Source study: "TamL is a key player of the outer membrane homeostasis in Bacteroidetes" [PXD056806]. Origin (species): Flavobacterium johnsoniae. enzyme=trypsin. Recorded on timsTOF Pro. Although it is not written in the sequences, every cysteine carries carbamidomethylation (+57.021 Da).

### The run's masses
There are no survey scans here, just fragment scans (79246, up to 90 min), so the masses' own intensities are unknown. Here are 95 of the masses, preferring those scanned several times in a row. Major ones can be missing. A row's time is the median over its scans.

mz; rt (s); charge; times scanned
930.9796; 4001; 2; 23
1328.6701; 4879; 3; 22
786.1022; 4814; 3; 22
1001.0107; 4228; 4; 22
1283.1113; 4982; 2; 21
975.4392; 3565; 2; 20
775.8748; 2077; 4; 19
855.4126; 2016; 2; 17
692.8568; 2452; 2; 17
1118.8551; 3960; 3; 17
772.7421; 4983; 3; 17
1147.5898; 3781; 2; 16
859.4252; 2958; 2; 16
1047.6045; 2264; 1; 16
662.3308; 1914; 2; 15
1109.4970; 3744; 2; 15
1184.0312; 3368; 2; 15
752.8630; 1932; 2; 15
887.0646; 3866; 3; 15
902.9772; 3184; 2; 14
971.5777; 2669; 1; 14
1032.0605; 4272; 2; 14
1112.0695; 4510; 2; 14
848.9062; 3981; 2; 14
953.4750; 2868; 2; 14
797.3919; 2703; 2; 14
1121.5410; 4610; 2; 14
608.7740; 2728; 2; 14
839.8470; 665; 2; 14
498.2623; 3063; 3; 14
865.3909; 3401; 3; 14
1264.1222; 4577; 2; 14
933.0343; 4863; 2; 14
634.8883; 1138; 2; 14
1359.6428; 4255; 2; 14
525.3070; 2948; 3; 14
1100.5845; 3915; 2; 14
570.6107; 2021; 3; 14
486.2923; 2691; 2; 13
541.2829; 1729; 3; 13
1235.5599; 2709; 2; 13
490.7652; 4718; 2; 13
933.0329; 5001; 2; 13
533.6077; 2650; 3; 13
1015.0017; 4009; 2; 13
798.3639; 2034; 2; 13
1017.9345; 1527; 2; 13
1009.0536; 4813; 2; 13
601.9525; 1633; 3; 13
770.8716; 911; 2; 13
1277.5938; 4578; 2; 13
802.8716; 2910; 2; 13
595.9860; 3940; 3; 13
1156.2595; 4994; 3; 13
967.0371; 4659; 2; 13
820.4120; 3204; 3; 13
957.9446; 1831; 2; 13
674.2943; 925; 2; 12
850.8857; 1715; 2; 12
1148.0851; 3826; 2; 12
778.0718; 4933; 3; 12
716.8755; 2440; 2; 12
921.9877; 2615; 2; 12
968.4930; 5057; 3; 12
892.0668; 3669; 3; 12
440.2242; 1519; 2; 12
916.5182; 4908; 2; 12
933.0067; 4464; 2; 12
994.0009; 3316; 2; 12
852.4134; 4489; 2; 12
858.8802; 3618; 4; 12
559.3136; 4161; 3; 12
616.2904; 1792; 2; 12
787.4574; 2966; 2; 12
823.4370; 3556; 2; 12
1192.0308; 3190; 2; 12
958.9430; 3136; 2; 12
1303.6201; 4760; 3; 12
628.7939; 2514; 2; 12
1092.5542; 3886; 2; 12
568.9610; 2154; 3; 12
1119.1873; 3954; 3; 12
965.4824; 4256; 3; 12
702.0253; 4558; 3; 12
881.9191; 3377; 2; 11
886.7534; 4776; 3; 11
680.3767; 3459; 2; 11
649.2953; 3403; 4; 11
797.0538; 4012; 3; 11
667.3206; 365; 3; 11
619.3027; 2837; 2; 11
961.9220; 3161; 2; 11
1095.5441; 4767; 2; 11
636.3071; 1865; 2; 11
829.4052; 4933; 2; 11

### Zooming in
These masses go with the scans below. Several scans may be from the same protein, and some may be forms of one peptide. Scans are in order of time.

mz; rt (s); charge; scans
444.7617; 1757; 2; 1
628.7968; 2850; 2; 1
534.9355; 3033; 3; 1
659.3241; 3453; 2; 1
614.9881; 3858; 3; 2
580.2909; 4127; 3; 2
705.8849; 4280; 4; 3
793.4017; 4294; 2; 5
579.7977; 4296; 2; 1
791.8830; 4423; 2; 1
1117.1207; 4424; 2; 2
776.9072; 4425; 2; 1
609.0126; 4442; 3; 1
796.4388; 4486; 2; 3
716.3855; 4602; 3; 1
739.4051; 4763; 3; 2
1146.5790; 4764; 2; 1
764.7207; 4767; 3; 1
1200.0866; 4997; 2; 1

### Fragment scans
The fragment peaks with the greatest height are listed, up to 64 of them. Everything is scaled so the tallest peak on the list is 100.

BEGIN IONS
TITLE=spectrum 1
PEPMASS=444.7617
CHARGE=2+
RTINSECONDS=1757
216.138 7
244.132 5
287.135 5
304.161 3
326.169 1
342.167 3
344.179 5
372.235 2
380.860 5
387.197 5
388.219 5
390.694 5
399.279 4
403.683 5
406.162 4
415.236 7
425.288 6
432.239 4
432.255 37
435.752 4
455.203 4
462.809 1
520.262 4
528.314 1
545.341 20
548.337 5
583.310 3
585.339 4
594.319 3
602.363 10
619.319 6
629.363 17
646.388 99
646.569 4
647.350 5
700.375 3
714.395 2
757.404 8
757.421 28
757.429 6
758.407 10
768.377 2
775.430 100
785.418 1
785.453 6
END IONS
Peak annotations:
m/z 304.16: y2
m/z 432.26: y3
m/z 545.34: y4
m/z 646.39: y5
m/z 775.43: y6
m/z 388.22: y6++
m/z 344.18: b3
m/z 714.40: b6
m/z 287.14: y2-NH3
m/z 528.31: y4-NH3
m/z 629.36: y5-NH3
m/z 757.42: y6-H2O
m/z 758.41: y6-NH3
m/z 326.17: b3-H2O
m/z 435.75: p-H2O++
Plausible peptides:
  IETIKER (very strong)
From: Type 2A encapsulin shell protein SrpI-like domain-containing protein (SAMN05444388_102184, A0A1M5IPY1)

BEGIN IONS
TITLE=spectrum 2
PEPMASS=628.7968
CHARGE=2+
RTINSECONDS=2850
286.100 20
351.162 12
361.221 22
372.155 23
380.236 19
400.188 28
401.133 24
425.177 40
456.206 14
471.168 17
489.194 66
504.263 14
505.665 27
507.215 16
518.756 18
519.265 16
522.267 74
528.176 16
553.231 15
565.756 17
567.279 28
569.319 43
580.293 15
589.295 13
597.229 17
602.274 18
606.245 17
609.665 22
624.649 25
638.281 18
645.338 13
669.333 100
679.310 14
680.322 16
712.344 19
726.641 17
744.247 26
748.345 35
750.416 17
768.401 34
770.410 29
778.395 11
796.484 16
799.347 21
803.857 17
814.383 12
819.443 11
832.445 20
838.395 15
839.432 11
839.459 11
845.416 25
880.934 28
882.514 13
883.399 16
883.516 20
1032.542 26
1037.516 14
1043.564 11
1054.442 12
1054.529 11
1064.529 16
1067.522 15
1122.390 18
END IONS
Peak annotations:
m/z 522.27: y6
m/z 669.33: y7
m/z 768.40: y8
m/z 839.43: y9
m/z 1054.53: y11
m/z 489.19: b5
m/z 286.10: b3-H2O
m/z 401.13: b4-NH3
Plausible peptides:
  DSTNAVFFGGGGK (strong)
From: Hypothetical lipoprotein (Fjoh_4891, A5FA84)

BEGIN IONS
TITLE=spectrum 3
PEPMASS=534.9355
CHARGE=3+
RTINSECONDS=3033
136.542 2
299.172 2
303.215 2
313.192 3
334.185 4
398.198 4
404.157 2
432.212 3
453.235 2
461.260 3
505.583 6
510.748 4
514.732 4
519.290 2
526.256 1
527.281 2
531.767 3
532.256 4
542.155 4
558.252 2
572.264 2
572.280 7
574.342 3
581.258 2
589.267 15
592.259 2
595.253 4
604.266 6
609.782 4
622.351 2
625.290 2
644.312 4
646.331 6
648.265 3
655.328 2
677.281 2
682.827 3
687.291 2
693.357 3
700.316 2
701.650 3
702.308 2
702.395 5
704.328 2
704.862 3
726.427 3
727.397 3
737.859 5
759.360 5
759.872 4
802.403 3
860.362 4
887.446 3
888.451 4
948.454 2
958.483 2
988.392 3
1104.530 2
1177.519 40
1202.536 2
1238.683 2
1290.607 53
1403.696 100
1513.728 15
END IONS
Peak annotations:
m/z 702.40: y5
m/z 948.45: y7
m/z 1177.52: y9
m/z 589.27: y9++
m/z 1290.61: y10
m/z 1403.70: y11
m/z 313.19: b3
m/z 655.33: b6
m/z 572.28: y4-NH3
m/z 693.36: y11-H2O++
m/z 1513.73: y12-H2O
Plausible peptides:
  AQLLDNMDLERER (strong)
From: Elongation factor 4 (lepA, A5FLU8)

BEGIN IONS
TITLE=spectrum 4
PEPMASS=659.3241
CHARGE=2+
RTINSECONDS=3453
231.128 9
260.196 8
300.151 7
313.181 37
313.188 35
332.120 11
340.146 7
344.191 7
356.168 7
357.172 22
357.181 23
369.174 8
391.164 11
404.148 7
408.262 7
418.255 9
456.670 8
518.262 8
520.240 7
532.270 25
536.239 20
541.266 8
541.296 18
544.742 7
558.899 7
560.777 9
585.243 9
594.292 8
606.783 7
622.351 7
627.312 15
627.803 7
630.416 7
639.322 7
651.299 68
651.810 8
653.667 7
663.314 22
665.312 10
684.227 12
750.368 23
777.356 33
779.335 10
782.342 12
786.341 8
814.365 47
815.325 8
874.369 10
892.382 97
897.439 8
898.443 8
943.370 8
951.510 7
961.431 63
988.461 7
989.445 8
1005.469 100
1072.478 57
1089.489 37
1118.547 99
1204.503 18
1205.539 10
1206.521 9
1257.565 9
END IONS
Compared with scan 3, the neutral mass is about 285.15 Da lighter. The peaks in common include scan 3's b3. Shifted by that mass: scan 3's y7 to 663.31 (y5 here), y9 to 892.38 (y7 here), y10 to 1005.47 (y8 here), y11 to 1118.55 (y9 here).
Peak annotations:
m/z 532.27: y4
m/z 663.31: y5
m/z 777.36: y6
m/z 892.38: y7
m/z 1005.47: y8
m/z 1118.55: y9
m/z 313.19: b3
m/z 541.30: b5
m/z 874.37: y7-H2O
m/z 408.26: b4-H2O
Plausible peptides:
  AQLLDNMDLER (very strong)
From: Elongation factor 4 (lepA, A5FLU8)
Further peaks fit a co-eluting peptide: IDQFYDM(+15.99)IEK [z=2] - y5 651.30, y6 814.37, y7 961.43, y8 1089.49

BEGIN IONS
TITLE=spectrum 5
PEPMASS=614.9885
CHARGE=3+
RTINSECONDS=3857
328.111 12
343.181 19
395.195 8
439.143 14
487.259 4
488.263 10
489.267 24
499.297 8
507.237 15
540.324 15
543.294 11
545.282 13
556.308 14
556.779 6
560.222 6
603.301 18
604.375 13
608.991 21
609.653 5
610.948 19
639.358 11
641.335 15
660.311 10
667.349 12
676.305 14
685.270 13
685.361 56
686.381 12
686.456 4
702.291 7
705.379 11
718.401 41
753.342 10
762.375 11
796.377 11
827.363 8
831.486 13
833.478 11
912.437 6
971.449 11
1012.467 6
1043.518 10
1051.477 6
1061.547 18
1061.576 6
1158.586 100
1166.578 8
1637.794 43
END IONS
Peak annotations:
m/z 718.40: y6
m/z 831.49: y7
m/z 1061.55: y9
m/z 1158.59: y10
m/z 487.26: b5
m/z 685.36: b7
m/z 343.18: b7++
m/z 1012.47: b10
m/z 1043.52: y9-H2O
m/z 667.35: b7-H2O
m/z 676.31: b13-H2O++
m/z 608.99: p-H2O+++
m/z 328.11: int PDD
m/z 685.27: int PDDLDE
Plausible peptides:
  TRTGAPTPDDLDELLTK (strong)
From: Type 2A encapsulin shell protein SrpI-like domain-containing protein (SAMN05444388_102184, A0A1M5IPY1)

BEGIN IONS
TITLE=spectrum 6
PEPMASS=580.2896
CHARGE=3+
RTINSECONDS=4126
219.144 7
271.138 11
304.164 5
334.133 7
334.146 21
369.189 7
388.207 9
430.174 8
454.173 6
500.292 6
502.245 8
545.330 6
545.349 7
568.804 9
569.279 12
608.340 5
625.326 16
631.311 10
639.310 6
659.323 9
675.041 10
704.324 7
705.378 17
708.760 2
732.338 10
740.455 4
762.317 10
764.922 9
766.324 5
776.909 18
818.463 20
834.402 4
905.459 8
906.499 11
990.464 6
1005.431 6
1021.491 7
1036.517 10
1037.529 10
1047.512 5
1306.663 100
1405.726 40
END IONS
Peak annotations:
m/z 545.35: y4
m/z 705.38: y5
m/z 818.46: y6
m/z 1036.52: y8
m/z 625.33: y10++
m/z 1306.66: y11
m/z 1405.73: y12
m/z 776.91: y13++
m/z 834.40: y14++
m/z 334.15: b3
m/z 1037.53: y8 M+1
Plausible peptides:
  ADFVGNVMSLCIEKR (very strong)
From: Elongation factor 4 (lepA, A5FLU8)

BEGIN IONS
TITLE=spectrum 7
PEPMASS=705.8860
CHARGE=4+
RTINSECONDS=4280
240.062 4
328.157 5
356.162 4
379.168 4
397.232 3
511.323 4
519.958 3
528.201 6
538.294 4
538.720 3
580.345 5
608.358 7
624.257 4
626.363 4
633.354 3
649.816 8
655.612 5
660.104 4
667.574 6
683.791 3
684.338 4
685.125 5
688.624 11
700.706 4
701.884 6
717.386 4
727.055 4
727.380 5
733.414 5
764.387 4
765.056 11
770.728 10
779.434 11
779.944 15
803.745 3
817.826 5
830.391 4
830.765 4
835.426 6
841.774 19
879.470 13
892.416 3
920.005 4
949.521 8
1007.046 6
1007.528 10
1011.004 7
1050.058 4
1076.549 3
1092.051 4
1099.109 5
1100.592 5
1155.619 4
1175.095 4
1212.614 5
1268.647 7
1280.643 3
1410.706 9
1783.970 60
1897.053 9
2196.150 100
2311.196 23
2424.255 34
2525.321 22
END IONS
Peak annotations:
m/z 633.35: y5
m/z 779.43: y13++
m/z 519.96: y13+++
m/z 1783.97: y15
m/z 1897.05: y16
m/z 1050.06: y18++
m/z 2196.15: y19
m/z 1155.62: y20++
m/z 770.73: y20+++
m/z 2424.26: y21
m/z 1212.61: y21++
m/z 841.77: y22+++
m/z 879.47: y23+++
m/z 511.32: b5
Plausible peptides:
  ALIVNNPSDLPEPSKLDRVEEPFIK (strong)
From: Elongation factor 4 (lepA, A5FLU8)

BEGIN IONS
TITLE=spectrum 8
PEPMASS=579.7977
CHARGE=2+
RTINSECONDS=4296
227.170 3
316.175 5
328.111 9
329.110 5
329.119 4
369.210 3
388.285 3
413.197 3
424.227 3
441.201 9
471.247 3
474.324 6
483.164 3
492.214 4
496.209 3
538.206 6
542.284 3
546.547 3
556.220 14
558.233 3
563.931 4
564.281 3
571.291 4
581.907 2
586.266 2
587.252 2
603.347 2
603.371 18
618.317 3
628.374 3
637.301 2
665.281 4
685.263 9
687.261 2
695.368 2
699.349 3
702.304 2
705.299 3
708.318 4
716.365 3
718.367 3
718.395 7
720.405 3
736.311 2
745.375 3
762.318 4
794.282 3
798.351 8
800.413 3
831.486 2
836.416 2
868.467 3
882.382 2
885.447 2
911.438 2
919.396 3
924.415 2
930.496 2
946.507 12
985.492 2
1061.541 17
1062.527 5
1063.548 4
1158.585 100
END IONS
Compared with scan 5, the neutral mass is about 684.36 Da lighter. Shared peaks include that scan's y6, y7 and y9. Moved by the same mass: that scan's b10 to 328.11 (b3 here).
Peak annotations:
m/z 474.32: y4
m/z 603.37: y5
m/z 718.40: y6
m/z 831.49: y7
m/z 946.51: y8
m/z 1061.54: y9
m/z 328.11: b3
m/z 441.20: b4
m/z 556.22: b5
m/z 685.26: b6
m/z 798.35: b7
m/z 911.44: b8
m/z 538.21: b5-H2O
m/z 571.29: p-NH3++
m/z 1158.59: p
m/z 471.25: int LDEL
Plausible peptides:
  PDDLDELLTK (very strong)
From: Type 2A encapsulin shell protein SrpI-like domain-containing protein (SAMN05444388_102184, A0A1M5IPY1)

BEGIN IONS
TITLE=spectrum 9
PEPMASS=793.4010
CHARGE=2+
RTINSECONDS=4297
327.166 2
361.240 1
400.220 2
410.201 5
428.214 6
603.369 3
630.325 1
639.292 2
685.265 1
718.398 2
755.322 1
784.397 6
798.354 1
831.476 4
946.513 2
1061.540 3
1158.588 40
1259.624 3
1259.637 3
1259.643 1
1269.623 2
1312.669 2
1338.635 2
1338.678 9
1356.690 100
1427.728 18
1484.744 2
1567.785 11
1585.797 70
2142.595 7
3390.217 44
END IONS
Relative to scan 5, this peptide measures about 257.16 Da lighter. Recurring here: scan 5's y6, y7, y9 and y10. Moved by the same mass: scan 5's b7 to 428.21 (b5 here), b10 to 755.32 (b8 here).
Peak annotations:
m/z 361.24: y3
m/z 603.37: y5
m/z 718.40: y6
m/z 831.48: y7
m/z 946.51: y8
m/z 1061.54: y9
m/z 1158.59: y10
m/z 1259.64: y11
m/z 630.33: y11++
m/z 1356.69: y12
m/z 1427.73: y13
m/z 1484.74: y14
m/z 327.17: b4
m/z 428.21: b5
m/z 755.32: b8
m/z 1338.64: b13
m/z 1338.68: y12-H2O
m/z 410.20: b5-H2O
m/z 400.22: a5
m/z 784.40: p-H2O++
m/z 1585.80: p
m/z 685.27: int PDDLDE
Plausible peptides:
  TGAPTPDDLDELLTK (very strong)
From: Type 2A encapsulin shell protein SrpI-like domain-containing protein (SAMN05444388_102184, A0A1M5IPY1)

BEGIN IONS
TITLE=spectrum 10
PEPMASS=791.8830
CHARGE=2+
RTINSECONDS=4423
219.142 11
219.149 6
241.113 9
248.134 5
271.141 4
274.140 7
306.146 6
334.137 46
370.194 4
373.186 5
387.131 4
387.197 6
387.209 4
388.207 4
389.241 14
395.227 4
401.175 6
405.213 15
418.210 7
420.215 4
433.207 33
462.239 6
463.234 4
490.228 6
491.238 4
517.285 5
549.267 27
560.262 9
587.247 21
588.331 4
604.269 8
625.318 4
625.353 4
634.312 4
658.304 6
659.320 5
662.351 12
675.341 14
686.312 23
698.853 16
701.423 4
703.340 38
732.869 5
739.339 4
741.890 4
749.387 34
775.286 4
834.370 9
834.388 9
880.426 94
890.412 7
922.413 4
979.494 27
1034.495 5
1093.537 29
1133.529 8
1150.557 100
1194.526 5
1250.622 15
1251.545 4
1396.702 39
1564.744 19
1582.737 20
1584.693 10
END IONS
Relative to scan 6, this peptide measures about 156.10 Da lighter. The peaks in common include scan 6's b3. Shifted by that mass, divided by the ion's charge: that scan's y8 to 880.43 (y7 here), y11 to 1150.56 (y10 here), y13++ to 698.85 (y12++ here).
Peak annotations:
m/z 389.24: y3
m/z 549.27: y4
m/z 662.35: y5
m/z 749.39: y6
m/z 880.43: y7
m/z 979.49: y8
m/z 1093.54: y9
m/z 1150.56: y10
m/z 625.32: y11++
m/z 1396.70: y12
m/z 698.85: y12++
m/z 334.14: b3
m/z 433.21: b4
m/z 490.23: b5
m/z 604.27: b6
m/z 703.34: b7
m/z 834.39: b8
m/z 1034.50: b10
m/z 1194.53: b11
m/z 1133.53: y10-NH3
m/z 587.25: b6-NH3
m/z 686.31: b7-NH3
m/z 306.15: a3
m/z 405.21: a4
m/z 675.34: a7
m/z 271.14: int VGN
m/z 387.21: int LCI
m/z 418.21: int FVGN
Plausible peptides:
  ADFVGNVMSLCIEK (very strong)
From: Elongation factor 4 (lepA, A5FLU8)

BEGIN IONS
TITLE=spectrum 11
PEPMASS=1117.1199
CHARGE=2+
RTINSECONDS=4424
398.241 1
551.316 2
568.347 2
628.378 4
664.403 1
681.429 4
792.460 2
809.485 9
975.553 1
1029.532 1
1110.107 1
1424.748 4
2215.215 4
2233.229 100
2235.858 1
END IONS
Peak annotations:
m/z 628.38: y6
m/z 1029.53: y10
m/z 1424.75: y14
m/z 398.24: b4
m/z 568.35: b6
m/z 681.43: b7
m/z 809.49: b8
m/z 551.32: b6-NH3
m/z 664.40: b7-NH3
m/z 792.46: b8-NH3
m/z 2233.23: p
Plausible peptides:
  QGVIGLIQPGLQGEQSPGLSVR (strong)
From: Type 2A encapsulin shell protein SrpI-like domain-containing protein (SAMN05444388_102184, A0A1M5IPY1)

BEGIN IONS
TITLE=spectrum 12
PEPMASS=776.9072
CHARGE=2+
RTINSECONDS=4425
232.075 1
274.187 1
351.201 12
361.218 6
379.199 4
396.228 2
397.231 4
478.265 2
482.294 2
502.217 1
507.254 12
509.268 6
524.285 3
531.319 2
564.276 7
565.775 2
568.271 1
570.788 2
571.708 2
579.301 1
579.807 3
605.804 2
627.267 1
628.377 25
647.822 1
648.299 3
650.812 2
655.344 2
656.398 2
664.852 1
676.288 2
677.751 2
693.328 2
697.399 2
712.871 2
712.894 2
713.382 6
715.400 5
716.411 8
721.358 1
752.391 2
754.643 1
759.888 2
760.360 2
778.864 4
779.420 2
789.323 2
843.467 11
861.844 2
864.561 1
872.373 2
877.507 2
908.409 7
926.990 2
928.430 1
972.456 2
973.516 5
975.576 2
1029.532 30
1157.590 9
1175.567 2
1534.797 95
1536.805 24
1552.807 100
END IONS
Peak annotations:
m/z 274.19: y2
m/z 361.22: y3
m/z 531.32: y5
m/z 628.38: y6
m/z 715.40: y7
m/z 843.47: y8
m/z 1029.53: y10
m/z 1157.59: y11
m/z 579.30: y11++
m/z 712.87: y14++
m/z 396.23: b4
m/z 524.29: b5
m/z 697.40: y7-H2O
m/z 570.79: y11-NH3++
m/z 655.34: y13-H2O++
m/z 379.20: b4-NH3
m/z 507.25: b5-NH3
m/z 564.28: b6-NH3
m/z 693.33: b7-NH3
m/z 908.41: b9-NH3
m/z 1175.57: b12-NH3
m/z 1552.81: p
Plausible peptides:
  QPGLQGEQSPGLSVR (very strong)
From: Type 2A encapsulin shell protein SrpI-like domain-containing protein (SAMN05444388_102184, A0A1M5IPY1)

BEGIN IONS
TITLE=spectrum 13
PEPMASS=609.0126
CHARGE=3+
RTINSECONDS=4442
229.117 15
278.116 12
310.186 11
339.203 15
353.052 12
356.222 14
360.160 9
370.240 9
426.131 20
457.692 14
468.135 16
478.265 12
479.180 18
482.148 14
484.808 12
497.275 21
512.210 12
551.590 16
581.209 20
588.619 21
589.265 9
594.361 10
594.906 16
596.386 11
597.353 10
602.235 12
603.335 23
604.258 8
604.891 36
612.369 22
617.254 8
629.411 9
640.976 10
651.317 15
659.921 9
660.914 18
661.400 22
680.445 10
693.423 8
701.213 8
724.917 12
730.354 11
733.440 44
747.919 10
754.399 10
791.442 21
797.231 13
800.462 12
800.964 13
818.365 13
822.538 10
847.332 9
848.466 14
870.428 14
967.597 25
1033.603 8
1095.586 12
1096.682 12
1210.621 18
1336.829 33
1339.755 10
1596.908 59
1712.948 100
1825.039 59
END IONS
Peak annotations:
m/z 967.60: y8
m/z 604.89: y10++
m/z 1336.83: y11
m/z 733.44: y12++
m/z 1596.91: y13
m/z 229.12: b2
m/z 360.16: b3
m/z 617.25: b5
m/z 730.35: b6
m/z 612.37: y5-NH3
m/z 596.39: y10-NH3++
m/z 724.92: y12-NH3++
m/z 589.27: a5
m/z 603.34: p-NH3+++
m/z 339.20: int PLQ
Plausible peptides:
  IDMEQLKPLQQLIKQ (strong)
From: Hypothetical lipoprotein (Fjoh_0097, A5FNT5)

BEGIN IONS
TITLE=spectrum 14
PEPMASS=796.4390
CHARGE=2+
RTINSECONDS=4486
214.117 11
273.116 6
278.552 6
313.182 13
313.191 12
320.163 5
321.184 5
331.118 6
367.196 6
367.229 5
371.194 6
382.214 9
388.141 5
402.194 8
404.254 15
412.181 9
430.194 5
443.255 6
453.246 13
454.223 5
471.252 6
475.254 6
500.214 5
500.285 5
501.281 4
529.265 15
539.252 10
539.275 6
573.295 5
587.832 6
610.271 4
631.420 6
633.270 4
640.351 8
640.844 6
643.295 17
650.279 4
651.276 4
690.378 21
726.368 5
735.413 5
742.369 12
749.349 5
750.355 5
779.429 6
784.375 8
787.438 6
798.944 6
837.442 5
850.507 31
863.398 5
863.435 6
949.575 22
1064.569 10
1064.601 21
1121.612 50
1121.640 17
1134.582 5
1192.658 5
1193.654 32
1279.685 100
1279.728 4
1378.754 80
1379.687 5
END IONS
Peak annotations:
m/z 404.25: y4
m/z 850.51: y8
m/z 949.58: y9
m/z 1064.60: y10
m/z 1121.61: y11
m/z 1192.66: y12
m/z 1279.69: y13
m/z 640.35: y13++
m/z 1378.75: y14
m/z 214.12: b2
m/z 313.19: b3
m/z 471.25: b5
m/z 643.30: b7
m/z 742.37: b8
m/z 587.83: y12-H2O++
m/z 382.21: b4-H2O
m/z 453.25: b5-H2O
m/z 454.22: b5-NH3
m/z 787.44: p-H2O++
m/z 320.16: int VGY
Plausible peptides:
  NVVSAGDVGYLISGIK (very strong)
From: Elongation factor 4 (lepA, A5FLU8)

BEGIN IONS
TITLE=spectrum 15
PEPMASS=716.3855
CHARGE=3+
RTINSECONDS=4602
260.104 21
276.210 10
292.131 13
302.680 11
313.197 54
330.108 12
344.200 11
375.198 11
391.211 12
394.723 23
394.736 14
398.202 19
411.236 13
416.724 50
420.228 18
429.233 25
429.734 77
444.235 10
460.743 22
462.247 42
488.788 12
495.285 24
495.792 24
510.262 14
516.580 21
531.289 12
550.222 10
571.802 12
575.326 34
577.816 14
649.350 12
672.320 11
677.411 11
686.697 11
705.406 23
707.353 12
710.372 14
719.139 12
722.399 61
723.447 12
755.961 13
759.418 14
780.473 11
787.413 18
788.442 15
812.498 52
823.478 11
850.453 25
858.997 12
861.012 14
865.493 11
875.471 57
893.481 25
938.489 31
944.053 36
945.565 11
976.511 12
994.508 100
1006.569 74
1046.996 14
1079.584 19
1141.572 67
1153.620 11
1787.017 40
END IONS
Peak annotations:
m/z 462.25: y3
m/z 575.33: y4
m/z 722.40: y5
m/z 850.45: y6
m/z 994.51: y8
m/z 1141.57: y9
m/z 313.20: b3
m/z 302.68: b6++
m/z 705.41: b7
m/z 893.48: b9
m/z 1006.57: b10
m/z 1153.62: b11
m/z 649.35: b13++
m/z 444.24: y3-H2O
m/z 416.72: y6-H2O++
m/z 460.74: y7-NH3++
m/z 976.51: y8-H2O
m/z 344.20: b7-H2O++
m/z 788.44: b8-H2O
m/z 394.72: b8-H2O++
m/z 875.47: b9-H2O
m/z 677.41: a7
m/z 710.37: p-H2O+++
Plausible peptides:
  RGVPPPTTSLFGSQFLTWR (very strong)
From: Type 2A encapsulin shell protein SrpI-like domain-containing protein (SAMN05444388_102184, A0A1M5IPY1)

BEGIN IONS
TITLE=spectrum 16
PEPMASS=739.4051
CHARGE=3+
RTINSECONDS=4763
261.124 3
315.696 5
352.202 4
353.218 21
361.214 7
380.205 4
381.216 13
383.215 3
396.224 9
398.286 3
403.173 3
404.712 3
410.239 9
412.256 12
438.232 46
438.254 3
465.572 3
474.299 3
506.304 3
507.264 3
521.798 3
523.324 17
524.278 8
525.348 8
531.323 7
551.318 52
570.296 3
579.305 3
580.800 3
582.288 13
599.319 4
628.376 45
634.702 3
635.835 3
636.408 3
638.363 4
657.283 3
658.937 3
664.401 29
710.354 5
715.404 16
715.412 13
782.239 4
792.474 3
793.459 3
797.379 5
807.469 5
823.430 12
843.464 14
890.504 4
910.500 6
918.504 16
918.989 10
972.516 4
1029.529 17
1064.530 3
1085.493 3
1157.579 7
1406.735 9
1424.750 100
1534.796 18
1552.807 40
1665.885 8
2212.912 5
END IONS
Relative to scan 11, this peptide measures about 17.03 Da lighter. Recurring here: that scan's y6, y10 and y14. Shifted by that mass: that scan's b4 to 381.22, b6 to 551.32, b7 to 664.40.
Peak annotations:
m/z 361.21: y3
m/z 474.30: y4
m/z 531.32: y5
m/z 628.38: y6
m/z 715.41: y7
m/z 843.46: y8
m/z 972.52: y9
m/z 1029.53: y10
m/z 1157.58: y11
m/z 579.31: y11++
m/z 635.84: y12++
m/z 1424.75: y14
m/z 1552.81: y15
m/z 1665.89: y16
m/z 918.50: y18++
m/z 381.22: b4
m/z 438.23: b5
m/z 551.32: b6
m/z 664.40: b7
m/z 792.47: b8
m/z 570.30: y11-H2O++
m/z 1406.74: y14-H2O
m/z 1534.80: y15-H2O
m/z 353.22: a4
m/z 410.24: a5
m/z 523.32: a6
m/z 636.41: a7
m/z 396.22: int IQPG
m/z 412.26: int GLIQ
m/z 582.29: int PGLQGE
Plausible peptides:
  (-17.03)-QGVIGLIQPGLQGEQSPGLSVR (very strong)
From: Type 2A encapsulin shell protein SrpI-like domain-containing protein (SAMN05444388_102184, A0A1M5IPY1)

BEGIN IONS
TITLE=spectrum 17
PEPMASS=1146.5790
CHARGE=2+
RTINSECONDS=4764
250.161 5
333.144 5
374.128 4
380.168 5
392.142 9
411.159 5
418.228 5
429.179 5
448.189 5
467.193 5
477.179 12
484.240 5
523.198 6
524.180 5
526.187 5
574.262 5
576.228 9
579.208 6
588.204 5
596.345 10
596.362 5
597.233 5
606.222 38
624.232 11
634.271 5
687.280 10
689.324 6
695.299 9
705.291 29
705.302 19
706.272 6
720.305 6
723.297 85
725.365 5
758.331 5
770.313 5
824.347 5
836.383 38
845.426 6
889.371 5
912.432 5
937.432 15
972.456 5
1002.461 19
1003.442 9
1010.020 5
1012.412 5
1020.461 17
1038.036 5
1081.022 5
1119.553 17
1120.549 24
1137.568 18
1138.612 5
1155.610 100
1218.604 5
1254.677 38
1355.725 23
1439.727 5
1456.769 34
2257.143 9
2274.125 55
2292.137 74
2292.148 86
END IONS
Peak annotations:
m/z 845.43: y7
m/z 1155.61: y10
m/z 1254.68: y11
m/z 1355.73: y12
m/z 1456.77: y13
m/z 392.14: b3
m/z 624.23: b5
m/z 723.30: b6
m/z 836.38: b7
m/z 937.43: b8
m/z 1137.57: b10
m/z 1439.73: y13-NH3
m/z 374.13: b3-H2O
m/z 606.22: b5-H2O
m/z 705.29: b6-H2O
m/z 1020.46: b9-H2O
m/z 1119.55: b10-H2O
m/z 2292.15: p
Plausible peptides:
  EFDMTVITTVPNVSYLAYTK (strong)
From: Elongation factor 4 (lepA, A5FLU8)

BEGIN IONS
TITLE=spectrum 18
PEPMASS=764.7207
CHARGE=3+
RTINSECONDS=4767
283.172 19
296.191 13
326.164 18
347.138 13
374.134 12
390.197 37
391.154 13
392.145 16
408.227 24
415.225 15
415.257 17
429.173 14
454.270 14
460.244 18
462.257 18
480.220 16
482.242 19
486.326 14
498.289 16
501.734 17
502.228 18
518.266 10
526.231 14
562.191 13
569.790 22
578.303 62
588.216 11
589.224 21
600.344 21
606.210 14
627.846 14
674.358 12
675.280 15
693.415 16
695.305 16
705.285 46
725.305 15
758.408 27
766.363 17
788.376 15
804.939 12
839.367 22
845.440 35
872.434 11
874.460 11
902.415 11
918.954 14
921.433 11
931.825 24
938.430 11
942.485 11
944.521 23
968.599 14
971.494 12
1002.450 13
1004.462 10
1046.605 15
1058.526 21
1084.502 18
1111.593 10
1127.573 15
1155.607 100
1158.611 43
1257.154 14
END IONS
The same neutral mass as scan 17, at another charge and at about the same time. The peaks in common include that scan's b3, y7 and y10.
Peak annotations:
m/z 758.41: y6
m/z 845.44: y7
m/z 944.52: y8
m/z 1155.61: y10
m/z 578.30: y10++
m/z 627.85: y11++
m/z 392.15: b3
m/z 569.79: y10-NH3++
m/z 942.49: y17-NH3++
m/z 374.13: b3-H2O
m/z 705.29: b6-H2O
m/z 415.26: int TVIT
Plausible peptides:
  EFDMTVITTVPNVSYLAYTK (strong)
From: Elongation factor 4 (lepA, A5FLU8)

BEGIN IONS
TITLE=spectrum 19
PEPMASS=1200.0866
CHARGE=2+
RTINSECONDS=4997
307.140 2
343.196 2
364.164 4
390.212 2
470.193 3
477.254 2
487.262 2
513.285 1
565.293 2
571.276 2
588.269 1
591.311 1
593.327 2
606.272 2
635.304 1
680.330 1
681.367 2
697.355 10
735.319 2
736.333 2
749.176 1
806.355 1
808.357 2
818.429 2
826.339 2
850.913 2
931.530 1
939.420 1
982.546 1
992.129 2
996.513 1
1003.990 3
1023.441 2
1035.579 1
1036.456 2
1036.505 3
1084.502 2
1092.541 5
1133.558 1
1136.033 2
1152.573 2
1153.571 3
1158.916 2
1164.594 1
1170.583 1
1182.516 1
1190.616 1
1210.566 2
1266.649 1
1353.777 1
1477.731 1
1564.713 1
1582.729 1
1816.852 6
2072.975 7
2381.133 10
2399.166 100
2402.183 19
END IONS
Peak annotations:
m/z 307.14: y2
m/z 364.16: y3
m/z 477.25: y4
m/z 818.43: y7
m/z 931.53: y8
m/z 1816.85: y16
m/z 1036.51: y19++
m/z 697.36: b7
m/z 565.29: b6-H2O
m/z 680.33: b7-NH3
m/z 1133.56: b11-H2O
m/z 1564.71: b15-NH3
m/z 2399.17: p
Plausible peptides:
  VDLPSANPEEVSDDIIDLLGCK (strong)
From: Elongation factor 4 (lepA, A5FLU8)

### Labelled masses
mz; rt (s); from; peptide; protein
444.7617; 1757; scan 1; IETIKER; Type 2A encapsulin shell protein SrpI-like domain-containing protein (A0A1M5IPY1)
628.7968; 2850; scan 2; DSTNAVFFGGGGK; Hypothetical lipoprotein (A5FA84)
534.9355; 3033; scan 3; AQLLDNMDLERER; lepA
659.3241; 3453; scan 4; AQLLDNMDLER; lepA
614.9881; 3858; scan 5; TRTGAPTPDDLDELLTK; Type 2A encapsulin shell protein SrpI-like domain-containing protein (A0A1M5IPY1)
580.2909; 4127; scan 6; ADFVGNVMSLCIEKR; lepA
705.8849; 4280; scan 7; ALIVNNPSDLPEPSKLDRVEEPFIK; lepA
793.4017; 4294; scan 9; TGAPTPDDLDELLTK; Type 2A encapsulin shell protein SrpI-like domain-containing protein (A0A1M5IPY1)
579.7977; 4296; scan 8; PDDLDELLTK; Type 2A encapsulin shell protein SrpI-like domain-containing protein (A0A1M5IPY1)
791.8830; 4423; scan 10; ADFVGNVMSLCIEK; lepA
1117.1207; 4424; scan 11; QGVIGLIQPGLQGEQSPGLSVR; Type 2A encapsulin shell protein SrpI-like domain-containing protein (A0A1M5IPY1)
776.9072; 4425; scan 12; QPGLQGEQSPGLSVR; Type 2A encapsulin shell protein SrpI-like domain-containing protein (A0A1M5IPY1)
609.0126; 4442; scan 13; IDMEQLKPLQQLIKQ; Hypothetical lipoprotein (A5FNT5)
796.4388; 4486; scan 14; NVVSAGDVGYLISGIK; lepA
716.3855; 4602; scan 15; RGVPPPTTSLFGSQFLTWR; Type 2A encapsulin shell protein SrpI-like domain-containing protein (A0A1M5IPY1)
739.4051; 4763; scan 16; (-17.03)-QGVIGLIQPGLQGEQSPGLSVR; Type 2A encapsulin shell protein SrpI-like domain-containing protein (A0A1M5IPY1)
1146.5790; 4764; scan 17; EFDMTVITTVPNVSYLAYTK; lepA
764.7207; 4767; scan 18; EFDMTVITTVPNVSYLAYTK; lepA
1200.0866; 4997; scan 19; VDLPSANPEEVSDDIIDLLGCK; lepA

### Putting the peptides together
- Scans 1, 5, 8, 9, 11, 12, 15 and 16: 7 peptides of Type 2A encapsulin shell protein SrpI-like domain-containing protein (SAMN05444388_102184, A0A1M5IPY1). These scans cover residues 122-128, 153-169, 194-212 and 241-262 of its 306 residues.
- Scans 3, 4, 6, 7, 10, 14, 17, 18 and 19: 8 peptides of Elongation factor 4 (lepA, A5FLU8). These scans cover residues 38-50, 132-153, 247-262, 357-376, 382-406 and 413-427 of its 598 residues.